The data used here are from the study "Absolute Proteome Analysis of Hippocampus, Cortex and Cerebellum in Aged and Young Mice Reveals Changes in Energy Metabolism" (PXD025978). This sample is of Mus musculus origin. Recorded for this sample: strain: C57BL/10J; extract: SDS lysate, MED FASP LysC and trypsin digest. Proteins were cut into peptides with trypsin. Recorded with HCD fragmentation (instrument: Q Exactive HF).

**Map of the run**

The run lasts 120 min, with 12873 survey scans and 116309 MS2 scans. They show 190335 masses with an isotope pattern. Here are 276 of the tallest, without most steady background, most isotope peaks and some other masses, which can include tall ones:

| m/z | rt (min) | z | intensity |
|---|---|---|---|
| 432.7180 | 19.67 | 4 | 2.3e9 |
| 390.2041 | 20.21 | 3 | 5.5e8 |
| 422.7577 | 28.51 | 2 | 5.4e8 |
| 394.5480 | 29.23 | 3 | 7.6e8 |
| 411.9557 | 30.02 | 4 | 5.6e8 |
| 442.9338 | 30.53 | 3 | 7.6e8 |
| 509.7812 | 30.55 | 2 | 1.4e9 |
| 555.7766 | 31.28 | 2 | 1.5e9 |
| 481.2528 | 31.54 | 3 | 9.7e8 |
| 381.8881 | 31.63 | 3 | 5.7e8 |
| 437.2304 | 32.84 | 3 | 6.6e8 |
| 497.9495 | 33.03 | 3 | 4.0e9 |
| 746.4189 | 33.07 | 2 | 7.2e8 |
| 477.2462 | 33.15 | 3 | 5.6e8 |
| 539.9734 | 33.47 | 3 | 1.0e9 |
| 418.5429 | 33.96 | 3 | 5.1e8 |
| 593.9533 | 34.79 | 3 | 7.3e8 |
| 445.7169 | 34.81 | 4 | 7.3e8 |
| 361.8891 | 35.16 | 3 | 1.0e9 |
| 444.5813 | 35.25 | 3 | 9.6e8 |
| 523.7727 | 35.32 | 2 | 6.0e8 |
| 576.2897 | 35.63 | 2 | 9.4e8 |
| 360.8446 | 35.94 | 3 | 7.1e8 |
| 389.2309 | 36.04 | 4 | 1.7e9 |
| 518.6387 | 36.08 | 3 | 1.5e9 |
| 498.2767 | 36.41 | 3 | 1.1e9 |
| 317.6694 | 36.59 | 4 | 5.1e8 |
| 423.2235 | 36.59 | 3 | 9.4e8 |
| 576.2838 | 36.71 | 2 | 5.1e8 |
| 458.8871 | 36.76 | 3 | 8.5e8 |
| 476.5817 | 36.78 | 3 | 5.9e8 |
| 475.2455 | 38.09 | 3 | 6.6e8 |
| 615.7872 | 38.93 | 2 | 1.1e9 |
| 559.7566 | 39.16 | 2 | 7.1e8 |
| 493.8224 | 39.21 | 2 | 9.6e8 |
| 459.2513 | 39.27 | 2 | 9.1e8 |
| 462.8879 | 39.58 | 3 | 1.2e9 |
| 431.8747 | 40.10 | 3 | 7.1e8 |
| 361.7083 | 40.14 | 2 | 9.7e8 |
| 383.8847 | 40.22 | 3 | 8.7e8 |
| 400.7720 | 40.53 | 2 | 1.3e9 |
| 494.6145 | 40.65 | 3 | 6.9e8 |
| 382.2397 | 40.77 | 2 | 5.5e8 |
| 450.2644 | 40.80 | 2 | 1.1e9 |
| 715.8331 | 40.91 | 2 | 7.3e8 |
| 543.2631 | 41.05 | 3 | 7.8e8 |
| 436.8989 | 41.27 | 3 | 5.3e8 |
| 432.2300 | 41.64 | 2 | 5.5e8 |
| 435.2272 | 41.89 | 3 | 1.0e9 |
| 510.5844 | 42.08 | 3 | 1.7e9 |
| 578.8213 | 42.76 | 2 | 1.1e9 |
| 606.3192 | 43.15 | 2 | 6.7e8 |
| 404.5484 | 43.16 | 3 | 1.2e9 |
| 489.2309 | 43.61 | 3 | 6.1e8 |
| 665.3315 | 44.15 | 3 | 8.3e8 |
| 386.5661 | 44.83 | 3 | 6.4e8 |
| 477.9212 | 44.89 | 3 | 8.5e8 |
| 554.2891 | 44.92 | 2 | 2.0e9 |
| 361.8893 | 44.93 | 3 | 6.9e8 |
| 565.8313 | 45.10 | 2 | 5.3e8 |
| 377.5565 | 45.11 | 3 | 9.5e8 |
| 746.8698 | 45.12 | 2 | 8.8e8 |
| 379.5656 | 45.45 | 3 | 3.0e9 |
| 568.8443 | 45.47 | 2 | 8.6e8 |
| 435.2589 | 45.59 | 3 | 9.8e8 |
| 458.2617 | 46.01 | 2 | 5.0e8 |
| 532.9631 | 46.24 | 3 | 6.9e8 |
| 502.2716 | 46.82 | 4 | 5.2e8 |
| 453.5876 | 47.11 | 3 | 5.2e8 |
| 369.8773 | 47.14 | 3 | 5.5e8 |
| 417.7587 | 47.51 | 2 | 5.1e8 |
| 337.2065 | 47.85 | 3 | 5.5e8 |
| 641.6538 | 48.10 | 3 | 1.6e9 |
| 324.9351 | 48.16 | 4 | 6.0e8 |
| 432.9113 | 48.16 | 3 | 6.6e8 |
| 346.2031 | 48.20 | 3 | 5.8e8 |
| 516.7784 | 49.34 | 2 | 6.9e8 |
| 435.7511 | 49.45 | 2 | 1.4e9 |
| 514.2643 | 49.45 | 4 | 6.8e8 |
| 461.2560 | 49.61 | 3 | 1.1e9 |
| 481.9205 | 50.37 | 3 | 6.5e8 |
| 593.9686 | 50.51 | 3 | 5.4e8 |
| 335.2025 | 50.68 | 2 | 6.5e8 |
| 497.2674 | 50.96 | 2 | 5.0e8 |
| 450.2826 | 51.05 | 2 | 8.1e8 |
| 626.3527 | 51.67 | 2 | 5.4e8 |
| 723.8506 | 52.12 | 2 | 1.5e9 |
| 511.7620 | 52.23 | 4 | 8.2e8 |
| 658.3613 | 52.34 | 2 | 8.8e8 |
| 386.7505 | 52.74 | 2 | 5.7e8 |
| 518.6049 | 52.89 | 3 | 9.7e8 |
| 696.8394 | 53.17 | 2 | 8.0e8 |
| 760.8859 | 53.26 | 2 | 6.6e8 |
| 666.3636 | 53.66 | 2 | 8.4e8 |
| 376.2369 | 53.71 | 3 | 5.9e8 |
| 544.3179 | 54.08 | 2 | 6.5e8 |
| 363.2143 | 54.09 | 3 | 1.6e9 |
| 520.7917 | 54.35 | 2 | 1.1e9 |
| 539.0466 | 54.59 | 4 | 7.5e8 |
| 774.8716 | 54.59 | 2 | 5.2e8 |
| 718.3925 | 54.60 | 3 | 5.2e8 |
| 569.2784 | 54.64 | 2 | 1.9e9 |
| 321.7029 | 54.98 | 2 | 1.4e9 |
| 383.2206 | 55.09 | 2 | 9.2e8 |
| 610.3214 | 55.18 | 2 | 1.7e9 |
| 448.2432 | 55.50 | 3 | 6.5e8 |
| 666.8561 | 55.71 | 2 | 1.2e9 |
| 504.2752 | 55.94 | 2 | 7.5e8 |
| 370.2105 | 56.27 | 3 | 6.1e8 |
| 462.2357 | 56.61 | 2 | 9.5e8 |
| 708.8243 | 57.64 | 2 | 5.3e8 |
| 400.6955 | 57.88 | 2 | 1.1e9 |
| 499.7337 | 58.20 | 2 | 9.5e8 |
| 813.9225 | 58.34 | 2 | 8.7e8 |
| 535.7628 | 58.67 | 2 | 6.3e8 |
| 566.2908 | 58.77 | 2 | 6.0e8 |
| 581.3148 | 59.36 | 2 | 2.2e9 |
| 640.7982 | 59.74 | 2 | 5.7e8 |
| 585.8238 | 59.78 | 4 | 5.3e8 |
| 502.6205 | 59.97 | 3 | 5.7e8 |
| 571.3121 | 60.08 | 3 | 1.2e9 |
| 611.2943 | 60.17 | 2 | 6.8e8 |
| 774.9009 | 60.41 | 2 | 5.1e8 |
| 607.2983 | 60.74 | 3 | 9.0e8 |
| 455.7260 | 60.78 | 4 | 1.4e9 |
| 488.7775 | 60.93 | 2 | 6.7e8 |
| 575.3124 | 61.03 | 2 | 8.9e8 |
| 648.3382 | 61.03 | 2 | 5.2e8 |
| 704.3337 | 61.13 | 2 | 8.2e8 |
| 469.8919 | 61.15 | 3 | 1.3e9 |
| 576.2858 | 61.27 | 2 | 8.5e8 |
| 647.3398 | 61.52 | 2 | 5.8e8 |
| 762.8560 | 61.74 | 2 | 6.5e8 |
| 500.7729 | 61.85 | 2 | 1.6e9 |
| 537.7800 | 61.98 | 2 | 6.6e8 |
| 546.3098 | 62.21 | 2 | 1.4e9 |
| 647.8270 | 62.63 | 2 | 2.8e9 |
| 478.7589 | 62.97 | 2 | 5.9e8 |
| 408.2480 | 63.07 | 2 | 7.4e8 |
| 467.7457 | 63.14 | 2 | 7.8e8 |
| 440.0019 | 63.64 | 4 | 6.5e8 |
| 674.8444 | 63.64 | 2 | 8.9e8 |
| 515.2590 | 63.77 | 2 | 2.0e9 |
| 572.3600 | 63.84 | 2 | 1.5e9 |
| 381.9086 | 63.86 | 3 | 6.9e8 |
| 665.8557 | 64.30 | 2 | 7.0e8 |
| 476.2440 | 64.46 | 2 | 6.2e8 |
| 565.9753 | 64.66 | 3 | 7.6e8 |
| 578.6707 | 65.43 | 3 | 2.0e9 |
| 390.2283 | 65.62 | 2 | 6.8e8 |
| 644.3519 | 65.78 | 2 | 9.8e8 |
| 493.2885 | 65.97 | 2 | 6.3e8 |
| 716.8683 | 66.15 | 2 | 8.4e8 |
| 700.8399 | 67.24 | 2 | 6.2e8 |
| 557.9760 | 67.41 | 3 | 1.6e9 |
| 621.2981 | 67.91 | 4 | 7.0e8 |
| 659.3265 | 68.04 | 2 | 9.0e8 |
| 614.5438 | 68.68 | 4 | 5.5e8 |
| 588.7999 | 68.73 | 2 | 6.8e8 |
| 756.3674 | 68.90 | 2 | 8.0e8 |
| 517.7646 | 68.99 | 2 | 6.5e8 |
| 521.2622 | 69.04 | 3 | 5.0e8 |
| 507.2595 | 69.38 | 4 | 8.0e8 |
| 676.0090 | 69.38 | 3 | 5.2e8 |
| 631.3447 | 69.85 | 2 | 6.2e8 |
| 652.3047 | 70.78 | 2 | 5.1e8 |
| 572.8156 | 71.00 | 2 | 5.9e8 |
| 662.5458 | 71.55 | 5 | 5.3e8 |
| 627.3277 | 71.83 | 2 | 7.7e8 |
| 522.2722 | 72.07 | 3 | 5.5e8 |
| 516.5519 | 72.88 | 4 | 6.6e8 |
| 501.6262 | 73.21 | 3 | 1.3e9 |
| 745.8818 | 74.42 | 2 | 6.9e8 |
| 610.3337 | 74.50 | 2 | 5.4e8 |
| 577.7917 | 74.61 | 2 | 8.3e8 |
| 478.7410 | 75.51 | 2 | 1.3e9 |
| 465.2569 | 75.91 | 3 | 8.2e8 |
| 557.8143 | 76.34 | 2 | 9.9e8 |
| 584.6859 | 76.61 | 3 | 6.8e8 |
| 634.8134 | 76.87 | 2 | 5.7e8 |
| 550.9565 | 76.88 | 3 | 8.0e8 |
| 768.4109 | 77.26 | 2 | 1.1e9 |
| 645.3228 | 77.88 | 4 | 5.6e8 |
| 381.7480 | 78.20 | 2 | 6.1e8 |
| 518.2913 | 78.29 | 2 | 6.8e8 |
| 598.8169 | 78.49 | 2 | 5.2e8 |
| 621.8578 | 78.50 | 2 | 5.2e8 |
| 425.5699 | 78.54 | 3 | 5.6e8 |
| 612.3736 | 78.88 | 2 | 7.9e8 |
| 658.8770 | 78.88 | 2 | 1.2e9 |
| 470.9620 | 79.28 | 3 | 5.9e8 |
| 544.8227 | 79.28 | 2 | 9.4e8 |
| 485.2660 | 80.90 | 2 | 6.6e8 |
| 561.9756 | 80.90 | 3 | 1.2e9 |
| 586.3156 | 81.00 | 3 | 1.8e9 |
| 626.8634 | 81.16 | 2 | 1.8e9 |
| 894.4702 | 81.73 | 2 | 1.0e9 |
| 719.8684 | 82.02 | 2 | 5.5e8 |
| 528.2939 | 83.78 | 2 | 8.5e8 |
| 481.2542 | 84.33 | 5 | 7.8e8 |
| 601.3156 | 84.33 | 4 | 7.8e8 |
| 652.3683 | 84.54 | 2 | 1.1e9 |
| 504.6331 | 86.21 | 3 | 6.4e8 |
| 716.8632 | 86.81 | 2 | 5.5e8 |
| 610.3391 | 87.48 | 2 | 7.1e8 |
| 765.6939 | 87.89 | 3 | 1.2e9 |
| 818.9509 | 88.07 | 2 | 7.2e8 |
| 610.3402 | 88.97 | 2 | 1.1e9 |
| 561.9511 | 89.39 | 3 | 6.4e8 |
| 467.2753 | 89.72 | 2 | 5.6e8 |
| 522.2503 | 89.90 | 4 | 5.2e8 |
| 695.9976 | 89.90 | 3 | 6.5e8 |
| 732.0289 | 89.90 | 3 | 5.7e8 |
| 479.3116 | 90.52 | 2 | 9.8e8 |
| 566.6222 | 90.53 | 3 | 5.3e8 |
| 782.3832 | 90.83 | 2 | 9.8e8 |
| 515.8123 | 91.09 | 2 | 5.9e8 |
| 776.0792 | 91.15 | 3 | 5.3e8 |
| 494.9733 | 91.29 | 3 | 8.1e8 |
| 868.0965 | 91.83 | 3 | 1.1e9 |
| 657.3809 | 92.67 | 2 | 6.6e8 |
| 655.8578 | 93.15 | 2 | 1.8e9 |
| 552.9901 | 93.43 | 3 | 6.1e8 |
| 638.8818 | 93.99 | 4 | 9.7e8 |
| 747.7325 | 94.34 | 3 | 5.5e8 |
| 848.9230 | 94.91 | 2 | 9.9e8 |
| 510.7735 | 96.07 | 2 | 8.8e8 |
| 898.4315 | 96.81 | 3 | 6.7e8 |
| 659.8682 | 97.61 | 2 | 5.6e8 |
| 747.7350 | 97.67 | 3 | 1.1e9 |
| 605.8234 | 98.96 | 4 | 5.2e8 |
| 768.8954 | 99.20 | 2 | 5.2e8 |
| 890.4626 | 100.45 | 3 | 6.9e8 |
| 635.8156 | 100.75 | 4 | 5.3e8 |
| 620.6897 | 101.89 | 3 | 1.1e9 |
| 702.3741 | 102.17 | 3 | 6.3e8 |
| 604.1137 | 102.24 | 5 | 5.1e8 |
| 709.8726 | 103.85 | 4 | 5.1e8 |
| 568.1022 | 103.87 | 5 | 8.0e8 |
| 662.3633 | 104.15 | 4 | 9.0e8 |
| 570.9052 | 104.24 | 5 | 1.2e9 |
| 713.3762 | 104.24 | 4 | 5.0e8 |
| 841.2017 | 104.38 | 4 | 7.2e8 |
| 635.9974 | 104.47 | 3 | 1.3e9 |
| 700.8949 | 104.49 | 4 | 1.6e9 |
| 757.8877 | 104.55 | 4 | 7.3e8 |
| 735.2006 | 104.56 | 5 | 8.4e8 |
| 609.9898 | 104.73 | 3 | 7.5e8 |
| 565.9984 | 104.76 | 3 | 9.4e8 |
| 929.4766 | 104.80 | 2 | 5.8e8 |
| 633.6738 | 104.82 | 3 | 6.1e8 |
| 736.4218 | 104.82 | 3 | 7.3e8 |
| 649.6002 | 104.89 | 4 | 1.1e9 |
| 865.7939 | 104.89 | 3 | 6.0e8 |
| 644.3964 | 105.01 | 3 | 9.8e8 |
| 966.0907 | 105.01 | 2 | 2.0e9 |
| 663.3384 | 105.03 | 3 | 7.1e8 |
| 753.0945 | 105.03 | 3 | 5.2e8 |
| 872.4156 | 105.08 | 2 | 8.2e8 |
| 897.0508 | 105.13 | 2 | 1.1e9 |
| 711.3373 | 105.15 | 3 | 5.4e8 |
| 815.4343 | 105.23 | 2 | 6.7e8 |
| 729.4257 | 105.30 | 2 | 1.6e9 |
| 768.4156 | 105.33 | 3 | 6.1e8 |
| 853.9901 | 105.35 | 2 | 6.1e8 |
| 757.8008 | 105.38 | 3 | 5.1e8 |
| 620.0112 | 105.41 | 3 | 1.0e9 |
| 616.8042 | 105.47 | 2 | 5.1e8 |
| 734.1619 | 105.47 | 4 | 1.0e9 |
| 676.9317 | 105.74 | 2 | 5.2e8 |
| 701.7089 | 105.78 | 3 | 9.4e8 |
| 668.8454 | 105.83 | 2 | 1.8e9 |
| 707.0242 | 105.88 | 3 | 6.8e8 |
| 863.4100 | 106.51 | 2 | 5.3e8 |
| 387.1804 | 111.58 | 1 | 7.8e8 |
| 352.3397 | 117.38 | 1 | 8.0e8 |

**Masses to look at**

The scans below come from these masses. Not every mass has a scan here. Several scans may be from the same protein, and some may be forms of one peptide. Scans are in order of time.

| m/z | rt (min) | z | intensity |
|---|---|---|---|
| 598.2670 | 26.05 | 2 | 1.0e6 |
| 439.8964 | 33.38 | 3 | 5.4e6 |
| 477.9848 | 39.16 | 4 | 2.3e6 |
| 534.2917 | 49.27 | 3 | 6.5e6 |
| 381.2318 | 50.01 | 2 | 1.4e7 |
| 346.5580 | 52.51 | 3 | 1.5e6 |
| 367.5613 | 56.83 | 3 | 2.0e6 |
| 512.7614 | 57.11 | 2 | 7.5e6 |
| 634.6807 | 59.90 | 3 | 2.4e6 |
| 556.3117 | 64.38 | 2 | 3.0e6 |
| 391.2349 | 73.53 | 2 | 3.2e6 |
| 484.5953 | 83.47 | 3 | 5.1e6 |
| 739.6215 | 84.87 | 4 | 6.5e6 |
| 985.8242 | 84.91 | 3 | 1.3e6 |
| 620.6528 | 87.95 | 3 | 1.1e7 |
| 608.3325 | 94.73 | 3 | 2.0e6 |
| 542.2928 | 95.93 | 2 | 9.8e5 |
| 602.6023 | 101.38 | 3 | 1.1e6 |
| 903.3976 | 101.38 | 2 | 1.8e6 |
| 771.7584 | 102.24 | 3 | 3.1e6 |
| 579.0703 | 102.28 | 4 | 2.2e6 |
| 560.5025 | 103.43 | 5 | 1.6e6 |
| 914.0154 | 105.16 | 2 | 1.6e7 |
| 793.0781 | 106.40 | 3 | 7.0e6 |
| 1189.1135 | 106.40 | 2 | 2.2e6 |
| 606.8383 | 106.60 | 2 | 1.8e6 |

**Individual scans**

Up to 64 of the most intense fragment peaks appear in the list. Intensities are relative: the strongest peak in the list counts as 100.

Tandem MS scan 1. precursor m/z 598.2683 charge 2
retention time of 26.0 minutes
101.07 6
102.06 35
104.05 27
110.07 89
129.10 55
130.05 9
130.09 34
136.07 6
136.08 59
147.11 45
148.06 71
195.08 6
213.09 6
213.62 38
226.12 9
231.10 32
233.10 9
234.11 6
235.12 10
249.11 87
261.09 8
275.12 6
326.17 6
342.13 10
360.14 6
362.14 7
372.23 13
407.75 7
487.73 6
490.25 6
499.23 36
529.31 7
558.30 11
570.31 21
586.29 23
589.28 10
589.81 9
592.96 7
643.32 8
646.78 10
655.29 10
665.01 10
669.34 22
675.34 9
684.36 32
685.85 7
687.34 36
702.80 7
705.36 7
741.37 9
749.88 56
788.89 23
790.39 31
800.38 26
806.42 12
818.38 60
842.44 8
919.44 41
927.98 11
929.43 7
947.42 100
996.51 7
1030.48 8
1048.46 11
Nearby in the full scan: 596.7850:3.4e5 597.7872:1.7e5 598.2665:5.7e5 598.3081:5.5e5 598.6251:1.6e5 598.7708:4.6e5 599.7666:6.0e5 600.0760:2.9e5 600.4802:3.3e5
Interpreted peaks: 102.06: a1, 104.05: imm(M), 130.05: y1-H2O, 148.06: y1, 231.10: y2-H2O, 249.11: y2, 360.14: y3-H2O, 362.14: internal TME, 558.30: a5, 586.29: b5, 669.34: b6-H2O, 687.34: b6, 790.39: a7, 800.38: b7-H2O, 818.38: b7, 947.42: b8, 1048.46: b9
Peptide matches:
1. ESRNVTMETE (strong)
Protein: Signal recognition particle 9 kDa protein (Srp9, P49962)

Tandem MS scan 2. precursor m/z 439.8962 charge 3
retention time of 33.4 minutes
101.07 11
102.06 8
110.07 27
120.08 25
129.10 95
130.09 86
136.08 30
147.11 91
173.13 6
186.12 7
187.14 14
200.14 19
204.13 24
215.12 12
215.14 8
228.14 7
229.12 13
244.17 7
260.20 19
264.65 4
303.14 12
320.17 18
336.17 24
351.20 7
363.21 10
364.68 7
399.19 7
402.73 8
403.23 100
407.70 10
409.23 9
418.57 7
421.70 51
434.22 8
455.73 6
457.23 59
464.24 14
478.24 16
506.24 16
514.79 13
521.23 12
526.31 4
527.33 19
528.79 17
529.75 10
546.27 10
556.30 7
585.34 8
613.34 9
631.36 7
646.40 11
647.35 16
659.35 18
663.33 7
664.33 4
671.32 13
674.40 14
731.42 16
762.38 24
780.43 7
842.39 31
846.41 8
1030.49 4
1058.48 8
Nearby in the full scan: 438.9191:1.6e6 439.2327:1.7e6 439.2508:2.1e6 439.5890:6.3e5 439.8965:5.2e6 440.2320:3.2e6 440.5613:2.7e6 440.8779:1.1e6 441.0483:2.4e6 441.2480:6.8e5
Interpreted peaks: 110.07: imm(H), 129.10: y1-H2O, 130.09: y1-NH3, 136.08: imm(Y), 147.11: y1, 200.14: internal NL-CO, 228.14: internal NL, 229.12: b3^2, 260.20: y2, 303.14: b2-NH3, 320.17: b2, 336.17: b5^2, 363.21: y3, 364.68: b6^2, 421.70: b7^2, 434.22: p-NH3^3, 457.23: b3, 478.24: b8^2, 521.23: b9-NH3^2, 529.75: b9^2, 556.30: b4, 647.35: y6, 671.32: b5, 762.38: y7, 842.39: b7, 1030.49: a9, 1058.48: b9
Peptide matches:
1. YRHVDGNLCIK (very strong)
Protein: Signal recognition particle 9 kDa protein (Srp9, P49962)
Probably co-isolated: TRVAVFGK (2+, m/z 439.27): 204.13: y2, 351.20: y3, 527.33: b5, 674.40: b6, 731.42: b7

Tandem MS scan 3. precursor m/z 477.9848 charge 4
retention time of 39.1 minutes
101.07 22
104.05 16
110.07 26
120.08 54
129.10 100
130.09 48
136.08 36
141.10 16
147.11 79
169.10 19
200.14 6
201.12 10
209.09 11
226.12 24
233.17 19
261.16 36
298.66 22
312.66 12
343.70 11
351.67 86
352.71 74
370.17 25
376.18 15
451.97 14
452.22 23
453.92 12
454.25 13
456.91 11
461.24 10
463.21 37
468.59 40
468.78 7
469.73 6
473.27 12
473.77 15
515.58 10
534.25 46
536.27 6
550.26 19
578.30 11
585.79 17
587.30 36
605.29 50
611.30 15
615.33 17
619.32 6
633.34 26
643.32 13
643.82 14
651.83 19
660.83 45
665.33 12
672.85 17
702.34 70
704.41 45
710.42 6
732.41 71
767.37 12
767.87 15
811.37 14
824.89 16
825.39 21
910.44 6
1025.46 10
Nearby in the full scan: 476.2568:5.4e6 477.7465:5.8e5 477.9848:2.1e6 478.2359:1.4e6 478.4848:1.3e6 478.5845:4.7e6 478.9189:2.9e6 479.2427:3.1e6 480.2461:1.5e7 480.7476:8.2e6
Interpreted peaks: 110.07: imm(H), 120.08: imm(F), 129.10: y1-H2O, 130.09: y1-NH3, 136.08: imm(Y), 147.11: y1, 200.14: a2, 261.16: y2, 312.66: b5^2, 370.17: b6^2, 376.18: y3, 536.27: y9^2, 550.26: b14^3, 585.79: y10^2, 643.32: y11^2, 643.82: y11^2 M+1, 665.33: b11^2, 767.37: b13^2, 767.87: b13^2 M+1, 824.89: b14^2, 825.39: b14^2 M+1
Peptide matches:
1. NLRCHDVYRATFGDNK (strong)
Protein: Prolyl endopeptidase-like (Prepl, Q8C167)
Probably co-isolated: LFERSVPAASGGDK (3+, m/z 478.58): 534.25: y6, 605.29: y7, 702.34: y8, 732.41: b6

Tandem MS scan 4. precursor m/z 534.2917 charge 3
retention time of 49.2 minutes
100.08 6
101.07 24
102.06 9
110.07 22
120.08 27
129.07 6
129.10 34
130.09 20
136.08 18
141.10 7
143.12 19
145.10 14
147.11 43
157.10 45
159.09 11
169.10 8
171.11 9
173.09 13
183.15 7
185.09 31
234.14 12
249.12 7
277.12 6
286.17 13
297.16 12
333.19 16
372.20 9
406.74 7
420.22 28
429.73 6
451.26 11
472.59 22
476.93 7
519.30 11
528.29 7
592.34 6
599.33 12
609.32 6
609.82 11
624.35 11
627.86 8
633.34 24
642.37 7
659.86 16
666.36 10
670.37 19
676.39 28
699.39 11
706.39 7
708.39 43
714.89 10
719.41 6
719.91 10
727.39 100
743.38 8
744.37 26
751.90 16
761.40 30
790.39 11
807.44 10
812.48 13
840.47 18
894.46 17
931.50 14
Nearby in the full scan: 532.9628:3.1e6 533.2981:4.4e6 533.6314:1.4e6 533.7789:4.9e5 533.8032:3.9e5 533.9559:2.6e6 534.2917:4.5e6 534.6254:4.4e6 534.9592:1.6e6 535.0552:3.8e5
Interpreted peaks: 101.07: imm(Q), 129.10: y1-H2O, 130.09: y1-NH3, 147.11: y1, 159.09: imm(W), 333.19: y2, 372.20: y6-H2O^2, 420.22: y3, 519.30: y4, 528.29: b5, 599.33: b6, 633.34: y5, 642.37: a7, 670.37: b7, 699.39: a8, 719.91: y13-H2O^2, 727.39: b8, 743.38: y6-H2O, 744.37: y6-NH3, 761.40: y6, 812.48: a9, 840.47: b9, 931.50: y8
Peptide matches:
1. SGVRQAAGIQNVSWK (very strong)
Protein: Ubiquinone biosynthesis monooxygenase COQ6, mitochondrial (Coq6, Q8R1S0)

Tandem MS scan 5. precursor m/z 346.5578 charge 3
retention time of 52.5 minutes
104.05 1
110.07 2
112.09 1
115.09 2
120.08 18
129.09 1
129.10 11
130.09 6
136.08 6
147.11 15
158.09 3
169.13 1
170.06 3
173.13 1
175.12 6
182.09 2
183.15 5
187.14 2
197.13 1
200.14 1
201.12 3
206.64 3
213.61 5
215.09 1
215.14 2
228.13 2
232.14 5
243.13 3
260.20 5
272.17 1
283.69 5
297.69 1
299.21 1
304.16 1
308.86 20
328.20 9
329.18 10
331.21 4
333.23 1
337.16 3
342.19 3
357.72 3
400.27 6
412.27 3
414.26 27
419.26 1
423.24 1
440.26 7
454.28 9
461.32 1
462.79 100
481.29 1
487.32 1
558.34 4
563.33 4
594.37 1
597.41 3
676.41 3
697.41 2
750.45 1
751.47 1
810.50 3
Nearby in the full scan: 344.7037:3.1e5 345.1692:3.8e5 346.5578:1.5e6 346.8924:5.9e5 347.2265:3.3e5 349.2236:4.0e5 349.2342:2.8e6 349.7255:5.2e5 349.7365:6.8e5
Interpreted peaks: 112.09: imm(R-NH3), 158.09: y1-NH3, 175.12: y1, 183.15: a2, 200.14: internal NL-CO, 228.13: internal NL, 232.14: y2, 297.69: b5^2, 308.86: y8^3, 331.21: y3, 357.72: y6^2, 414.26: y7^2, 454.28: y8-NH3^2, 462.79: y8^2, 481.29: internal PLRN, 558.34: y5, 594.37: b5, 697.41: y6-NH3, 810.50: y7-NH3
Peptide matches:
1. IPLRNLVGR (very strong)
Protein: GTPase-activating Rap/Ran-GAP domain-like protein 3 (Garnl3, Q3V0G7)

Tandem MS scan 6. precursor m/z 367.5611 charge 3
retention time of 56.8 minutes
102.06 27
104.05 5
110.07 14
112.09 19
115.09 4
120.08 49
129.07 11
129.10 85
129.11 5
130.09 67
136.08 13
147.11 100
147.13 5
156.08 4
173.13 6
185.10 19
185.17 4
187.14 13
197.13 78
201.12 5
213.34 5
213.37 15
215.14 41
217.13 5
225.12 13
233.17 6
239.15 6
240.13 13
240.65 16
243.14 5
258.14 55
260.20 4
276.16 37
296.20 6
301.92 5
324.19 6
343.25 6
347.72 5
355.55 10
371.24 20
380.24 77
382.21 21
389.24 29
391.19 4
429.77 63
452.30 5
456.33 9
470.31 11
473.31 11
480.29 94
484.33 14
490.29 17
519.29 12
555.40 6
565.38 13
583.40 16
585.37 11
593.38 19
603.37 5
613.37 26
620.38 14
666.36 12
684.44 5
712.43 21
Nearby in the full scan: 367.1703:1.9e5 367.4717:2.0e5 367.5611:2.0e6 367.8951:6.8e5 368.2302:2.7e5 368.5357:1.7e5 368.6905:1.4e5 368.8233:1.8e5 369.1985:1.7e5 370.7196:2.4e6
Interpreted peaks: 102.06: a1, 112.09: imm(R-NH3), 129.10: y1-H2O, 129.11: imm(R), 130.09: y1-NH3, 147.11: y1, 215.14: a2, 225.12: b2-H2O, 240.65: b4-H2O^2, 243.14: b2, 258.14: y2-H2O, 276.16: y2, 324.19: b3-H2O, 347.72: b6-H2O^2, 371.24: y6-H2O^2, 380.24: y6^2, 389.24: y3, 429.77: y7^2, 470.31: internal VRLT, 480.29: b4-H2O, 484.33: internal RLTI, 490.29: y4, 593.38: b5-H2O, 603.37: y5, 684.44: a6, 712.43: b6
Peptide matches:
1. ELVRLTIEK (very strong)
Protein: CRK SH3-binding GNRP (Rapgef1, Q3UHC1)

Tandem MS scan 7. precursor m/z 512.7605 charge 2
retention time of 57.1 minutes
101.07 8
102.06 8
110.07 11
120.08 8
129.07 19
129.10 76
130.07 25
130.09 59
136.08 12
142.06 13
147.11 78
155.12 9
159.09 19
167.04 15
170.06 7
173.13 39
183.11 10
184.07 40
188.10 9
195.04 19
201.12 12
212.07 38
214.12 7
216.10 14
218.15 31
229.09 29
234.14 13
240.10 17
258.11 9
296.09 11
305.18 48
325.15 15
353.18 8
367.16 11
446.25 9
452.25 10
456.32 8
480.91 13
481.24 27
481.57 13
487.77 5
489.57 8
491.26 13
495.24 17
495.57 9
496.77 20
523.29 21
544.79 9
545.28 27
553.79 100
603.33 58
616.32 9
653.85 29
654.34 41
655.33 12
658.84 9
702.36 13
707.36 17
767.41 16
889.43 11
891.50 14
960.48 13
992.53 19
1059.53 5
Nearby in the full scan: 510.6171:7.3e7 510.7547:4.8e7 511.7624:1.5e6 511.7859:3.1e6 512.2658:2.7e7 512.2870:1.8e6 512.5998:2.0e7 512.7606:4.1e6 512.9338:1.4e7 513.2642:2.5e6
Interpreted peaks: 101.07: imm(Q), 102.06: a1, 120.08: imm(F), 129.10: y1-H2O, 130.09: y1-NH3, 147.11: y1, 234.14: y2, 240.10: b2-H2O, 258.11: b2, 305.18: y3, 353.18: b3-H2O, 452.25: y4, 523.29: y5, 654.34: y6, 767.41: y7
Peptide matches:
1. EQIMAFASK (very strong)
Protein: Ubiquinone biosynthesis monooxygenase COQ6, mitochondrial (Coq6, Q8R1S0)

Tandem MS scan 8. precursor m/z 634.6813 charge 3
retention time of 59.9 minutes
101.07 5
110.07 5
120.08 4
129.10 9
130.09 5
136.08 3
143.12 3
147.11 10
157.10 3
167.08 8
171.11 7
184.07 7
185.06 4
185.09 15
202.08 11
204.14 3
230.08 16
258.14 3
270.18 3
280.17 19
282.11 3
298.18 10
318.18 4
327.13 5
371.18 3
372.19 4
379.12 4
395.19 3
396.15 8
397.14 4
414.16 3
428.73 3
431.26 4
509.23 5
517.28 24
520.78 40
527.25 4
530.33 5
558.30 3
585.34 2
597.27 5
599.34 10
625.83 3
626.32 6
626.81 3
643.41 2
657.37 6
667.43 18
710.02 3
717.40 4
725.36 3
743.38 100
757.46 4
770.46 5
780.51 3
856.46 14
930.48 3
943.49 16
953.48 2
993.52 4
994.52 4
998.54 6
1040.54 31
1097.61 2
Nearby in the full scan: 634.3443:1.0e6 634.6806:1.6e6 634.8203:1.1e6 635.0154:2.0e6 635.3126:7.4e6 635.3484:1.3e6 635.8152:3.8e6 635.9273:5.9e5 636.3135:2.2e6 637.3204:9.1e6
Interpreted peaks: 101.07: imm(Q), 129.10: y1-H2O, 130.09: y1-NH3, 147.11: y1, 204.14: y2, 318.18: y3, 431.26: y4, 530.33: y5, 558.30: b5, 643.41: y6, 657.37: b6, 757.46: y7, 770.46: b7, 930.48: b9
Peptide matches:
1. VSRQSVLCGSQNIVLNGK (strong)
Protein: Dynactin subunit 5 (Dctn5, Q9QZB9)
Probably co-isolated: NDPSLPEPACVK (2+, m/z 635.31): 230.08: b2, 327.13: b3, 414.16: b4, 517.28: y5, 527.25: b5, 743.38: y7, 856.46: y8, 943.49: y9, 1040.54: y10

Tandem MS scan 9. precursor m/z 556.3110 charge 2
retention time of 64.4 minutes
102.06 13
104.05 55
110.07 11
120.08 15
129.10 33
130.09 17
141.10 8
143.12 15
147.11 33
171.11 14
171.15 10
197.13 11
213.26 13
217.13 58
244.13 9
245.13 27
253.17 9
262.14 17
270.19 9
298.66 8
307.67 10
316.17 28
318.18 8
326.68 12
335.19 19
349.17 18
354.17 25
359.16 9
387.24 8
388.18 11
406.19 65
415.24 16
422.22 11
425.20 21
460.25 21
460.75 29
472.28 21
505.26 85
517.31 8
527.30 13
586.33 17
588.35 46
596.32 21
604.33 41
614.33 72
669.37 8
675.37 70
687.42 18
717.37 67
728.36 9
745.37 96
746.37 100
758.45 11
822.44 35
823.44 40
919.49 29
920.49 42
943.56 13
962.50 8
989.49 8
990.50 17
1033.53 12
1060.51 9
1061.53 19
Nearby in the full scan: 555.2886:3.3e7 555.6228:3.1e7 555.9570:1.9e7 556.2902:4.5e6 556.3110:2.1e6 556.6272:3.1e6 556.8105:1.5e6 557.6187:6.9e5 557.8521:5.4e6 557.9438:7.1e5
Interpreted peaks: 102.06: imm(E), 129.10: y1-H2O, 130.09: y1-NH3, 147.11: y1, 197.13: a2, 354.17: b3, 425.20: b4, 517.31: y4, 588.35: y5, 687.42: y6, 758.45: y7
Peptide matches:
1. [Gln->pyro-Glu]-QLEAVADRVK (strong)
Protein: Ubiquinone biosynthesis monooxygenase COQ6, mitochondrial (Coq6, Q8R1S0)

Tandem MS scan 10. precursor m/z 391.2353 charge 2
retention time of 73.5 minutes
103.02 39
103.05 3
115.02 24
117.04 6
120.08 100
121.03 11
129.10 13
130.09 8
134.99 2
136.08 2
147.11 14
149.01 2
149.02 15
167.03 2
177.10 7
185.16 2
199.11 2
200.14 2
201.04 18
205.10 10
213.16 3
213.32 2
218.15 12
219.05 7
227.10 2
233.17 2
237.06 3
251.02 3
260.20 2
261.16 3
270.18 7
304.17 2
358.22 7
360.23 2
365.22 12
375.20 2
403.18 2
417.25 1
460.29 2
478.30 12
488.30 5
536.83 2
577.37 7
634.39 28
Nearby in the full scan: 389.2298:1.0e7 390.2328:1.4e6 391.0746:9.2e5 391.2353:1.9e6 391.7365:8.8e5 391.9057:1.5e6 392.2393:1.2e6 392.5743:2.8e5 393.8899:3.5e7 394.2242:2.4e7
Interpreted peaks: 120.08: imm(F), 129.10: y1-H2O, 130.09: y1-NH3, 147.11: y1, 177.10: a2, 185.16: internal VL-CO, 200.14: y2-H2O, 205.10: b2, 213.16: internal VL, 218.15: y2, 233.17: internal LF-CO, 261.16: internal LF, 270.18: internal GVL, 304.17: b3, 360.23: internal VLF, 365.22: y3, 417.25: b4, 460.29: y4-H2O, 478.30: y4, 577.37: y5, 634.39: y6
Peptide matches:
1. FGVLFAK (very strong)
Protein: GTPase-activating Rap/Ran-GAP domain-like protein 3 (Garnl3, Q3V0G7)

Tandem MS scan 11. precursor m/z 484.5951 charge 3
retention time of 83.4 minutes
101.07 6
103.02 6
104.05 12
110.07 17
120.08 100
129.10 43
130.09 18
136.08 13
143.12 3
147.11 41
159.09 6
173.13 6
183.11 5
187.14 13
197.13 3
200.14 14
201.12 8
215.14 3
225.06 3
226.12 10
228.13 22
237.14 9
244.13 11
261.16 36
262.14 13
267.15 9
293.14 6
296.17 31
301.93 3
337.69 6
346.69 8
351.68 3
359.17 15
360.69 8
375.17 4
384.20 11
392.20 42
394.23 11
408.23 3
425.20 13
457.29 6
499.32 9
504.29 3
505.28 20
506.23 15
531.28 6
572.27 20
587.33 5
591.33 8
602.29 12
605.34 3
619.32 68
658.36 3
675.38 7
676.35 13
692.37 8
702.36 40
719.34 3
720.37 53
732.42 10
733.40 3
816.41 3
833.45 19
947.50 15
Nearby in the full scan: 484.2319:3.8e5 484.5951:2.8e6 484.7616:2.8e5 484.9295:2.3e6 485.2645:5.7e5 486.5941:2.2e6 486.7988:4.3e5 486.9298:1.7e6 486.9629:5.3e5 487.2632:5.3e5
Interpreted peaks: 104.05: imm(M), 120.08: imm(F), 129.10: y1-H2O, 130.09: y1-NH3, 147.11: y1, 187.14: internal LT-CO, 197.13: internal LT-H2O, 200.14: internal LN-CO, 215.14: internal LT, 228.13: internal LN, 244.13: y2-NH3, 261.16: y2, 351.68: b6-H2O^2, 359.17: b3, 360.69: b6^2, 375.17: y3-NH3, 392.20: y3, 504.29: internal SRFL, 505.28: y4, 506.23: b4, 591.33: a5, 602.29: b5-NH3, 619.32: b5, 692.37: a6, 702.36: b6-H2O, 720.37: b6, 732.42: y6, 833.45: b7, 947.50: b8
Peptide matches:
1. DSRFLTLNIMNK (very strong)
Protein: Prolyl endopeptidase-like (Prepl, Q8C167)

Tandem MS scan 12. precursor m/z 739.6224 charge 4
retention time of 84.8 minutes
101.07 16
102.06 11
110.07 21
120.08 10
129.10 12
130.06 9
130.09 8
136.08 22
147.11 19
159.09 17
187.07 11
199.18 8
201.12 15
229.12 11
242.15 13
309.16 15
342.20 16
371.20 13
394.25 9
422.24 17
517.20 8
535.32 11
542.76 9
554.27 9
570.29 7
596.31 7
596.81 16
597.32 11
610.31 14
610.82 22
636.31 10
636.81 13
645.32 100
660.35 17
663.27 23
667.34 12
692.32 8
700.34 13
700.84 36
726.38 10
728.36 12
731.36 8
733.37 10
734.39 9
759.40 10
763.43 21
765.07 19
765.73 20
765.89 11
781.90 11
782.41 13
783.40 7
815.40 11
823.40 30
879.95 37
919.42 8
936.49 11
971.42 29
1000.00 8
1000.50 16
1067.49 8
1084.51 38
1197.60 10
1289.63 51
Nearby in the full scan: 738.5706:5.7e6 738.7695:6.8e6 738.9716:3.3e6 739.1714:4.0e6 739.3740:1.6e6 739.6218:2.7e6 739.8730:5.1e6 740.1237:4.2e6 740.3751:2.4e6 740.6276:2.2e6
Interpreted peaks: 101.07: a2, 102.06: imm(E), 110.07: imm(H), 129.10: y1-H2O, 130.09: y1-NH3, 136.08: imm(Y), 147.11: y1, 187.07: internal GE, 201.12: internal LD-CO, 229.12: internal LD, 242.15: internal IQ, 309.16: internal PPN, 342.20: internal ILD, 371.20: y3, 422.24: internal PPNI, 517.20: b6-H2O, 535.32: internal PPNII, 636.31: y12-H2O^2, 636.81: y12-NH3^2, 645.32: y12^2, 663.27: b7, 700.34: y13-H2O^2, 700.84: y13-NH3^2, 728.36: y6, 765.07: y21^3, 765.89: y14^2, 823.40: y15^2, 879.95: y16^2, 936.49: y17^2, 971.42: b10, 1067.49: b11-NH3, 1084.51: b11, 1197.60: b12, 1289.63: y12
Peptide matches:
1. GAGEGYQPPNIILDIQPGGNHVIEDSHK (strong)
Protein: Prolyl endopeptidase-like (Prepl, Q8C167)

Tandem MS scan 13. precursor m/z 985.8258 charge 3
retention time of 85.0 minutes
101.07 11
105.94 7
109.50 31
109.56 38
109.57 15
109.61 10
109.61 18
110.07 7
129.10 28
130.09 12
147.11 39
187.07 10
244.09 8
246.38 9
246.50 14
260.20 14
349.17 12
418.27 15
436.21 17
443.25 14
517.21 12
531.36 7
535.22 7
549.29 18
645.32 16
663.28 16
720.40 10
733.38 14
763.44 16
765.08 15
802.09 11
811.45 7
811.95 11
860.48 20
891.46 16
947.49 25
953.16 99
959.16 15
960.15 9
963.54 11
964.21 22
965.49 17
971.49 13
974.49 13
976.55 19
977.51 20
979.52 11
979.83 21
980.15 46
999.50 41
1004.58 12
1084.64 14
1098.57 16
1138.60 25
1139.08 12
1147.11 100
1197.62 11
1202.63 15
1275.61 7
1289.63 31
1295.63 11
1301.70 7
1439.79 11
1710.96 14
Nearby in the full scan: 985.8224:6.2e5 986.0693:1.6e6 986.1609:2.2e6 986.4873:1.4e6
The same neutral mass as scan 12, in a different charge state and at about the same time. Recurring here: scan 12's b7, y1, y12 and y12^2.
Interpreted peaks: 101.07: a2, 110.07: imm(H), 129.10: y1-H2O, 130.09: y1-NH3, 147.11: y1, 244.09: internal GEG, 517.21: b6-H2O, 535.22: b6, 645.32: y12^2, 663.28: b7, 979.83: p-H2O^3, 980.15: p-NH3^3, 1098.57: y20^2, 1138.60: y21-NH3^2, 1147.11: y21^2, 1202.63: y22-NH3^2, 1289.63: y12
Peptide matches:
1. GAGEGYQPPNIILDIQPGGNHVIEDSHK (weak)
Protein: Prolyl endopeptidase-like (Prepl, Q8C167), if the peptide is right
Probably co-isolated: VLTEIIASRTPEELSAIK (2+, m/z 985.56): 260.20: y2, 418.27: y4, 443.25: b4, 531.36: y5, 1084.64: b10

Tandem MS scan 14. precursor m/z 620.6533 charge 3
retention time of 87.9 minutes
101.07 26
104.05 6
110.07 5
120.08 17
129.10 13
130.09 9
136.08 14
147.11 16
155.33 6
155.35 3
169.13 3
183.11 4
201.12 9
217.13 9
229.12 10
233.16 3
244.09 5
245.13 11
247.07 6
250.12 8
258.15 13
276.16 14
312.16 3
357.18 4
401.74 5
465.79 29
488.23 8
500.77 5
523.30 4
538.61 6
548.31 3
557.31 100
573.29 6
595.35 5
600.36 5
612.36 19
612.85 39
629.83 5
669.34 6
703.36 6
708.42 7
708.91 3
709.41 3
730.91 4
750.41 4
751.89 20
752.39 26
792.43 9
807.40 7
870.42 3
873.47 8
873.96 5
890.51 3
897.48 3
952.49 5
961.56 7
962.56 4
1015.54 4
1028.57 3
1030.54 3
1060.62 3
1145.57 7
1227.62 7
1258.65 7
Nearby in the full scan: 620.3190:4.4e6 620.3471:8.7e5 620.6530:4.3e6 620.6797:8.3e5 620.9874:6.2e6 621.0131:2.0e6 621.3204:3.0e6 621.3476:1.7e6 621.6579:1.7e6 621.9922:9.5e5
Interpreted peaks: 101.07: imm(Q), 120.08: imm(F), 129.10: y1-H2O, 130.09: y1-NH3, 147.11: y1, 201.12: a2, 229.12: b2, 258.15: y2-H2O, 276.16: y2, 357.18: b3, 488.23: y4, 573.29: y10^2, 629.83: y11^2, 703.36: y12^2, 751.89: y13^2, 752.39: y13^2 M+1, 807.40: y14-NH3^2, 1030.54: y9, 1145.57: y10, 1258.65: y11
Peptide matches:
1. LDQPFIDCIRVAPDEK as its M+1 isotope (very strong)
Protein: Prolyl endopeptidase-like (Prepl, Q8C167)

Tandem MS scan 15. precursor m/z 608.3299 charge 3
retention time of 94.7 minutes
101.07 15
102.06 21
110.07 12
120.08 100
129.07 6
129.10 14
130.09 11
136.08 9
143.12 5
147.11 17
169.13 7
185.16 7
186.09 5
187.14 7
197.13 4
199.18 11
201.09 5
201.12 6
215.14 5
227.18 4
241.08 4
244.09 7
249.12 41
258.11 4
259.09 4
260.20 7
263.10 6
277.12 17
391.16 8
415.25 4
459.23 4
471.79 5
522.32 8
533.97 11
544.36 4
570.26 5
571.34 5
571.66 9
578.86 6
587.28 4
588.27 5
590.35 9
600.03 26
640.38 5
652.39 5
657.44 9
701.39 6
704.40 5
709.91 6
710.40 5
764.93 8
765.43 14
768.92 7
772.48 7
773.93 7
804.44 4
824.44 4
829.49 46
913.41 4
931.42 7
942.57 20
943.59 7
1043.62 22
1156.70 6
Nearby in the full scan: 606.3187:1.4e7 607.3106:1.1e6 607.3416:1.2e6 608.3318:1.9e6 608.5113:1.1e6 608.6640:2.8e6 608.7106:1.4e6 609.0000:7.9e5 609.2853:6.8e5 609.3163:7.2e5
Interpreted peaks: 101.07: imm(Q), 102.06: imm(E), 120.08: imm(F), 129.10: y1-H2O, 130.09: y1-NH3, 147.11: y1, 187.14: internal LT-CO, 197.13: internal LT-H2O, 215.14: internal LT, 244.09: internal QD, 249.12: a2, 258.11: internal EQ, 263.10: internal DF, 277.12: b2, 391.16: internal QDF, 415.25: y7^2, 471.79: y8^2, 522.32: y9^2, 544.36: y4, 578.86: y10^2, 652.39: y11^2, 657.44: y5, 701.39: y12-NH3^2, 709.91: y12^2, 764.93: y13-H2O^2, 765.43: y13-NH3^2, 773.93: y13^2, 829.49: y7, 942.57: y8, 1043.62: y9, 1156.70: y10
Peptide matches:
1. FEQDFLTIGDLQLRK (very strong)
Protein: Pantothenate kinase 2, mitochondrial (Pank2, Q7M753)

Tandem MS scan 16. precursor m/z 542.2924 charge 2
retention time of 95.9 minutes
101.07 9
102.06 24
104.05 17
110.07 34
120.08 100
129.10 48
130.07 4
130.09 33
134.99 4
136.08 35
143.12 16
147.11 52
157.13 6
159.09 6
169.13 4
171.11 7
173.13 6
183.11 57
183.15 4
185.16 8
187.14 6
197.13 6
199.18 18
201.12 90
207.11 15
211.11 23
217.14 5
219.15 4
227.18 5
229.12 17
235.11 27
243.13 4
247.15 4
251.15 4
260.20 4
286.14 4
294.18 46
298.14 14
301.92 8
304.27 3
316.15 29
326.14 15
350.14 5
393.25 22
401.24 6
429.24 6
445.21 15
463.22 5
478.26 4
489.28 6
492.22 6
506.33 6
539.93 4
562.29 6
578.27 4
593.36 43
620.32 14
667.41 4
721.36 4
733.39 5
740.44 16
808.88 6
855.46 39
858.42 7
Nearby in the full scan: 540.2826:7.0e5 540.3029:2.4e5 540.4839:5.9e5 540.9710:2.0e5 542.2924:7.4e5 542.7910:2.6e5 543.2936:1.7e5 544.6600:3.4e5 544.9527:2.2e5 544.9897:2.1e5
Interpreted peaks: 102.06: a1, 120.08: imm(F), 129.10: y1-H2O, 130.09: y1-NH3, 147.11: y1, 201.12: a2, 207.11: internal FS-CO, 211.11: b2-H2O, 219.15: internal VF-CO, 229.12: b2, 235.11: internal FS, 247.15: internal VF, 294.18: y2, 316.15: a3, 326.14: b3-H2O, 350.14: internal DFS, 393.25: y3, 506.33: y4, 593.36: y5, 740.44: y6, 855.46: y7
Peptide matches:
1. EVDFSIVFK (very strong)
Protein: Rhophilin-2 (Rhpn2, Q8BWR8)

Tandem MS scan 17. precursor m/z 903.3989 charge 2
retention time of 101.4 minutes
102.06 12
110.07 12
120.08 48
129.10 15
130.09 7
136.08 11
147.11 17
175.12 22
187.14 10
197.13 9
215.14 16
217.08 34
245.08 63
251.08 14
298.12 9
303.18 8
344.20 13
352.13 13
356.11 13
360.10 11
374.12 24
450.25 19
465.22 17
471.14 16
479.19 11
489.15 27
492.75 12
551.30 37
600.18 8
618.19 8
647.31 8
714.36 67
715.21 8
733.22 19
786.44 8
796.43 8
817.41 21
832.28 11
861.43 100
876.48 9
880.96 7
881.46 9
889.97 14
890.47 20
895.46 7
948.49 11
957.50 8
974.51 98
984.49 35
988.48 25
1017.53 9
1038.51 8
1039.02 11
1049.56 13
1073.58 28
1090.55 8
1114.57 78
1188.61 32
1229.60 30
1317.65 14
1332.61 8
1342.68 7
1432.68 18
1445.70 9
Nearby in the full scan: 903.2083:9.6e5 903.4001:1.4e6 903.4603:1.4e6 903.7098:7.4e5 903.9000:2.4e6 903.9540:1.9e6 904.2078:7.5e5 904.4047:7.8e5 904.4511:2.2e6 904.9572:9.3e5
Interpreted peaks: 102.06: imm(E), 120.08: imm(F), 136.08: imm(Y), 175.12: y1, 217.08: a2, 245.08: b2, 303.18: y2, 356.11: b3-H2O, 360.10: internal DED, 374.12: b3, 450.25: y3, 471.14: b4-H2O, 489.15: b4, 551.30: y4, 600.18: b5-H2O, 618.19: b5, 714.36: y5, 715.21: b6-H2O, 733.22: b6, 832.28: b7, 861.43: y6, 974.51: y7, 1073.58: y8, 1188.61: y9, 1317.65: y10, 1432.68: y11
Peptide matches:
1. DEEDEDVLFYTFQR (very strong)
Protein: Prolyl endopeptidase-like (Prepl, Q8C167)

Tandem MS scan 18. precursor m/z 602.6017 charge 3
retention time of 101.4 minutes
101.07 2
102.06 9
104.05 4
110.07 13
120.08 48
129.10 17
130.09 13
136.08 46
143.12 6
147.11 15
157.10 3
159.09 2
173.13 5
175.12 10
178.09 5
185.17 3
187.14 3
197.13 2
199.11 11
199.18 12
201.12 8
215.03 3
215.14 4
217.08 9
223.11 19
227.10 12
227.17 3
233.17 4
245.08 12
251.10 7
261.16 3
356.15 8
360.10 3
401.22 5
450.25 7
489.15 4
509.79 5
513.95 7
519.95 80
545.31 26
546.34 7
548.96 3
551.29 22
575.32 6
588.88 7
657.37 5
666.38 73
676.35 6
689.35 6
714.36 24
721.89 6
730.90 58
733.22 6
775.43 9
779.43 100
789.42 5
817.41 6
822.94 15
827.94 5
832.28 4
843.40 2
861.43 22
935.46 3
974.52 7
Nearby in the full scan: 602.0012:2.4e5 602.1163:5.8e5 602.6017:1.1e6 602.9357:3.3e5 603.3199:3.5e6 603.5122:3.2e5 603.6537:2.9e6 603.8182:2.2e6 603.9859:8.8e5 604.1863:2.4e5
Same neutral mass as scan 17, at another charge and at about the same time. Shared peaks include scan 17's b4, b6, y1, y3, y4, y5, y6 and y7.
Interpreted peaks: 101.07: imm(Q), 102.06: imm(E), 120.08: imm(F), 136.08: imm(Y), 175.12: y1, 217.08: a2, 245.08: b2, 360.10: internal DED, 450.25: y3, 489.15: b4, 551.29: y4, 714.36: y5, 733.22: b6, 861.43: y6, 974.52: y7
Peptide matches:
1. DEEDEDVLFYTFQR (very strong)
Protein: Prolyl endopeptidase-like (Prepl, Q8C167)

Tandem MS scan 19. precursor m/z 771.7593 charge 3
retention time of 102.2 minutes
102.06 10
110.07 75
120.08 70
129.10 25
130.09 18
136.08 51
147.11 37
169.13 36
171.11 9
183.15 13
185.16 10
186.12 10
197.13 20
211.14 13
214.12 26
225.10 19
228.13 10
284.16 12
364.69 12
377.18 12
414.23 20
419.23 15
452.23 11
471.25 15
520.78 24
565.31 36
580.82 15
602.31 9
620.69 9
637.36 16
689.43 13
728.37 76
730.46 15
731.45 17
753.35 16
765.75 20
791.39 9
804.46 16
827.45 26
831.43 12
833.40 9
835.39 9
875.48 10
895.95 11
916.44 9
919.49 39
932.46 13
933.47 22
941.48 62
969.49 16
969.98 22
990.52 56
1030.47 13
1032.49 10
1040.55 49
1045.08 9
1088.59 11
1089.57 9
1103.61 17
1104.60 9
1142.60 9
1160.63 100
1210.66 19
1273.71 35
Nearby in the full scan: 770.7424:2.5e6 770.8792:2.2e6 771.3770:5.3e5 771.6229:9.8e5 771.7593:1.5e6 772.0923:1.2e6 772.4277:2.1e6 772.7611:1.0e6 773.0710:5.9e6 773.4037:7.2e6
Interpreted peaks: 110.07: imm(H), 129.10: y1-H2O, 130.09: y1-NH3, 136.08: imm(Y), 147.11: y1, 171.11: internal IG, 186.12: internal VN-CO, 214.12: internal VN, 225.10: b2, 228.13: internal NL, 364.69: b6^2, 377.18: internal YVN, 414.23: b7^2, 452.23: b4, 471.25: b8^2, 520.78: b9^2, 565.31: b5, 580.82: y11^2, 637.36: y12^2, 689.43: y6, 728.37: b6, 765.75: p-H2O^3, 804.46: y7, 827.45: b7, 919.49: y8, 941.48: b8, 990.52: y9, 1040.55: b9, 1045.08: y19^2, 1103.61: y10, 1160.63: y11, 1210.66: b11, 1273.71: y12
Peptide matches:
1. HSNLLYVNVIGLADDSVRSLK (very strong)
Protein: Prolyl endopeptidase-like (Prepl, Q8C167)

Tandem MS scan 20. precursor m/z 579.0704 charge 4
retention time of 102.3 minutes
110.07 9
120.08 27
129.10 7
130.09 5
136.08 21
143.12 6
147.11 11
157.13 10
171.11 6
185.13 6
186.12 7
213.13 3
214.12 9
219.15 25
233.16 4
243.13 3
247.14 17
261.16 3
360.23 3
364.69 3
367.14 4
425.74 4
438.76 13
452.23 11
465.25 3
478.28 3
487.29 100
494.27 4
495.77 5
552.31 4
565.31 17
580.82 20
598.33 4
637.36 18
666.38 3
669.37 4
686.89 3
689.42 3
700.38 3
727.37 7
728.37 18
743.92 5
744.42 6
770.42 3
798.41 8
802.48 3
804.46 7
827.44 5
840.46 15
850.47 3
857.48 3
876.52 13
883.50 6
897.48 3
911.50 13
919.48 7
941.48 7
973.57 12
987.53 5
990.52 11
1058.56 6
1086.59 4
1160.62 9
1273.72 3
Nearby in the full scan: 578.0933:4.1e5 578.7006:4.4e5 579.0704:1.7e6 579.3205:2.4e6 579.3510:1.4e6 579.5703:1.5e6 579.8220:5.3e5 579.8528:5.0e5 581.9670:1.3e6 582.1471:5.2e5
The same neutral mass as scan 19, at another charge and at about the same time. The peaks in common include that scan's y1, y7, y8, y9, y11, y11^2, y12 and y12^2.
Interpreted peaks: 110.07: imm(H), 129.10: y1-H2O, 130.09: y1-NH3, 136.08: imm(Y), 147.11: y1, 364.69: b6^2, 452.23: b4, 495.77: y9^2, 552.31: y10^2, 565.31: b5, 580.82: y11^2, 637.36: y12^2, 686.89: y13^2, 700.38: a6, 728.37: b6, 743.92: y14^2, 744.42: y14^2 M+1, 804.46: y7, 827.44: b7, 919.48: y8, 941.48: b8, 990.52: y9, 1160.62: y11, 1273.72: y12
Peptide matches:
1. HSNLLYVNVIGLADDSVRSLK (very strong)
Protein: Prolyl endopeptidase-like (Prepl, Q8C167)

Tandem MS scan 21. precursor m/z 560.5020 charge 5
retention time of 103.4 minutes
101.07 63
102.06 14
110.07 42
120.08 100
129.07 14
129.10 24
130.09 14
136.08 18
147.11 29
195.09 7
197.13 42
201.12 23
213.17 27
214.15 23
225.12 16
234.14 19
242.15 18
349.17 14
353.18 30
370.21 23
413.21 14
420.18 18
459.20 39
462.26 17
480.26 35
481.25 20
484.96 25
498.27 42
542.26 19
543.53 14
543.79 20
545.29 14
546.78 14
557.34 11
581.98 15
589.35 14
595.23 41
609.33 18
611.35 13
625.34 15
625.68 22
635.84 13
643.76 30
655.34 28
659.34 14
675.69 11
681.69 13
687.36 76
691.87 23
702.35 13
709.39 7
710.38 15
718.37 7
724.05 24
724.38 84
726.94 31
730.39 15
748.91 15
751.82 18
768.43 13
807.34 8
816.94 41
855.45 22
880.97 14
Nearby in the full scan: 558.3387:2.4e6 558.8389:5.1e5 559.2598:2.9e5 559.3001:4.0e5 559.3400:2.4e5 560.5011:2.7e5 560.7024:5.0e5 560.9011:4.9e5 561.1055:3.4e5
Interpreted peaks: 101.07: a1, 102.06: imm(E), 110.07: imm(H), 129.10: y1-H2O, 130.09: y1-NH3, 147.11: y1, 201.12: internal IS, 214.15: a2, 225.12: b2-NH3, 242.15: b2, 353.18: b3-NH3, 370.21: b3, 413.21: y3, 480.26: b4-H2O, 498.27: b4, 542.26: y4, 611.35: b5, 625.34: y15^3, 625.68: y15^3 M+1, 655.34: y5, 687.36: y17^3, 691.87: y11^2, 768.43: y6, 816.94: y13^2, 855.45: y7, 880.97: y14^2
Peptide matches:
1. QIQQLQGELQHLREEISLLEHEK (very strong)
Protein: Coiled-coil domain-containing protein 136 (Ccdc136, Q3TVA9)

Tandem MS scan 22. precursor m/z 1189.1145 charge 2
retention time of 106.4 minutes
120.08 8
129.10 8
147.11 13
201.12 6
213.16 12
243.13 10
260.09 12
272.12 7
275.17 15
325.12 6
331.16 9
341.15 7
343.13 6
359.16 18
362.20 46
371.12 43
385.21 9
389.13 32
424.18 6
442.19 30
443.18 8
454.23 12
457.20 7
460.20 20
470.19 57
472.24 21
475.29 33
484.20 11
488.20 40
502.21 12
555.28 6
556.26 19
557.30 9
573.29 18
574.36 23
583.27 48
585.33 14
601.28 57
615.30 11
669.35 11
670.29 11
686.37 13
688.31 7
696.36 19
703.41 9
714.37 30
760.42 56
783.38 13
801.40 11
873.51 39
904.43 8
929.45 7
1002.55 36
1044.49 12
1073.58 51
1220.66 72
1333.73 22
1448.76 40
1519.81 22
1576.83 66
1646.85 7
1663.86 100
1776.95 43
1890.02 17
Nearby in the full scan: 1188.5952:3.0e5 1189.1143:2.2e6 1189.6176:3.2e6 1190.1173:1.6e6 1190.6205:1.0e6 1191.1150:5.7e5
Interpreted peaks: 120.08: imm(F), 129.10: y1-H2O, 147.11: y1, 201.12: y2-NH3, 213.16: internal VL, 243.13: internal EL, 260.09: internal SGD, 272.12: internal GDV, 275.17: y3, 359.16: internal SGDV, 362.20: y4, 371.12: b4-H2O, 385.21: internal GDVL, 389.13: b4, 460.20: a5, 470.19: b5-H2O, 475.29: y5, 488.20: b5, 573.29: a6, 574.36: y6, 583.27: b6-H2O, 601.28: b6, 686.37: y7-NH3, 696.36: b7-H2O, 714.37: b7, 760.42: y8, 783.38: b8-H2O, 801.40: b8, 873.51: y9, 929.45: b10, 1002.55: y10, 1044.49: b11, 1073.58: y11, 1220.66: y12, 1333.73: y13, 1448.76: y14, 1519.81: y15, 1576.83: y16, 1646.85: y17-NH3, 1663.86: y17, 1776.95: y18, 1890.02: y19
Peptide matches:
1. ESGDVLLSGADIFAELGEVISGAK (very strong)
Protein: Ketimine reductase mu-crystallin (Crym, O54983)

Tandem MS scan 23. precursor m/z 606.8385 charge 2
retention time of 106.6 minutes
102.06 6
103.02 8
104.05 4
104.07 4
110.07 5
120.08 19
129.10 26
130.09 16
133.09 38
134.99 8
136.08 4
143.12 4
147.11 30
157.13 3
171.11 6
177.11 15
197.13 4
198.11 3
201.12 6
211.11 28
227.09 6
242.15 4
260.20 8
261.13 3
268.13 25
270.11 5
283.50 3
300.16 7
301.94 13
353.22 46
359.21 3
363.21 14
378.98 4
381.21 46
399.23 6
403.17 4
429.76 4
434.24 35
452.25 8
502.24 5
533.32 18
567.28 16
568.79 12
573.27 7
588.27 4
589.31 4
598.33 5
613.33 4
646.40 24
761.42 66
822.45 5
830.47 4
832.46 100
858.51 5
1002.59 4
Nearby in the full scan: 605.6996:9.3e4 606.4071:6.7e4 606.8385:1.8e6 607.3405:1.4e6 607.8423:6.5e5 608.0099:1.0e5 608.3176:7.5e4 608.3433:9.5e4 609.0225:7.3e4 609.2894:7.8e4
Interpreted peaks: 129.10: y1-H2O, 130.09: y1-NH3, 143.12: internal GL-CO, 147.11: y1, 171.11: internal GL, 211.11: b2, 242.15: internal GLA, 260.20: y2, 268.13: b3, 300.16: internal LAD, 353.22: a4, 363.21: y3, 381.21: b4, 399.23: internal ADLV, 434.24: y4, 452.25: b5, 533.32: y5, 567.28: b6, 598.33: p-NH3^2, 646.40: y6, 761.42: y7, 832.46: y8
Peptide matches:
1. LN[Ammonia-loss]GLADLVACIK (moderate)
Protein: Prolyl endopeptidase-like (Prepl, Q8C167), if the peptide is right

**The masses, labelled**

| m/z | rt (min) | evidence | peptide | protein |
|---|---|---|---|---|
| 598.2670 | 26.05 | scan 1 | ESRNVTMETE | Srp9 |
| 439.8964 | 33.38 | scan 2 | YRHVDGNLCIK | Srp9 |
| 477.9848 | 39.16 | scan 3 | NLRCHDVYRATFGDNK | Prepl |
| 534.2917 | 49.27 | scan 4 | SGVRQAAGIQNVSWK | Coq6 |
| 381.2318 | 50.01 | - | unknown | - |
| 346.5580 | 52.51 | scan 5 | IPLRNLVGR | Garnl3 |
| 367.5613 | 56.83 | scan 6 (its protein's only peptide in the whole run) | ELVRLTIEK | Rapgef1 (rests on one peptide) |
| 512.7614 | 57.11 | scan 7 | EQIMAFASK | Coq6 |
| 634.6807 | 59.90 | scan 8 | VSRQSVLCGSQNIVLNGK | Dctn5 |
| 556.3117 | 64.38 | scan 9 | [Gln->pyro-Glu]-QLEAVADRVK | Coq6 |
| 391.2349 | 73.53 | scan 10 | FGVLFAK | Garnl3 |
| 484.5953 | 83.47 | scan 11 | DSRFLTLNIMNK | Prepl |
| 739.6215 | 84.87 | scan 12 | GAGEGYQPPNIILDIQPGGNHVIEDSHK | Prepl |
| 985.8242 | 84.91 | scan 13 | GAGEGYQPPNIILDIQPGGNHVIEDSHK (uncertain) | Prepl, if the peptide is right |
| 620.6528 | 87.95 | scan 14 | LDQPFIDCIRVAPDEK as its M+1 isotope | Prepl |
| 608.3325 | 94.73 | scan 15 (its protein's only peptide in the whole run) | FEQDFLTIGDLQLRK | Pank2 (rests on one peptide) |
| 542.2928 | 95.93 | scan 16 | EVDFSIVFK | Rhpn2 |
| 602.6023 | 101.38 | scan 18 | DEEDEDVLFYTFQR | Prepl |
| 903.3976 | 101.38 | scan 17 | DEEDEDVLFYTFQR | Prepl |
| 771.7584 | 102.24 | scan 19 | HSNLLYVNVIGLADDSVRSLK | Prepl |
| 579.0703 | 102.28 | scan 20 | HSNLLYVNVIGLADDSVRSLK | Prepl |
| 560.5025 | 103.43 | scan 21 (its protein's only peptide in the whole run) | QIQQLQGELQHLREEISLLEHEK | Ccdc136 (rests on one peptide) |
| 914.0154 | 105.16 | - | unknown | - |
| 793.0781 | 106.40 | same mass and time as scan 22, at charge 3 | ESGDVLLSGADIFAELGEVISGAK | Crym |
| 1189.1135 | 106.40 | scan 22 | ESGDVLLSGADIFAELGEVISGAK | Crym |
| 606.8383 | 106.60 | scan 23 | LN[Ammonia-loss]GLADLVACIK (uncertain) | Prepl, if the peptide is right |

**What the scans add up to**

- Scans 1 and 2: 2 peptides of Signal recognition particle 9 kDa protein (Srp9, P49962). These scans cover residues 31-41 and 77-86 of its 86 residues.
- Scans 3, 11, 12, 14, 17, 18, 19 and 20: 6 peptides of Prolyl endopeptidase-like (Prepl, Q8C167). These scans cover residues 151-166, 208-237, 259-270, 363-383 and 668-695 of its 725 residues. Scans 13 and 23 may belong here too.
- Scans 4, 7 and 9: 3 peptides of Ubiquinone biosynthesis monooxygenase COQ6, mitochondrial (Coq6, Q8R1S0). These scans cover residues 163-172, 220-234 and 468-476 of its 476 residues.
- Scans 5 and 10: 2 peptides of GTPase-activating Rap/Ran-GAP domain-like protein 3 (Garnl3, Q3V0G7). These scans cover residues 228-234 and 877-885 of its 1038 residues.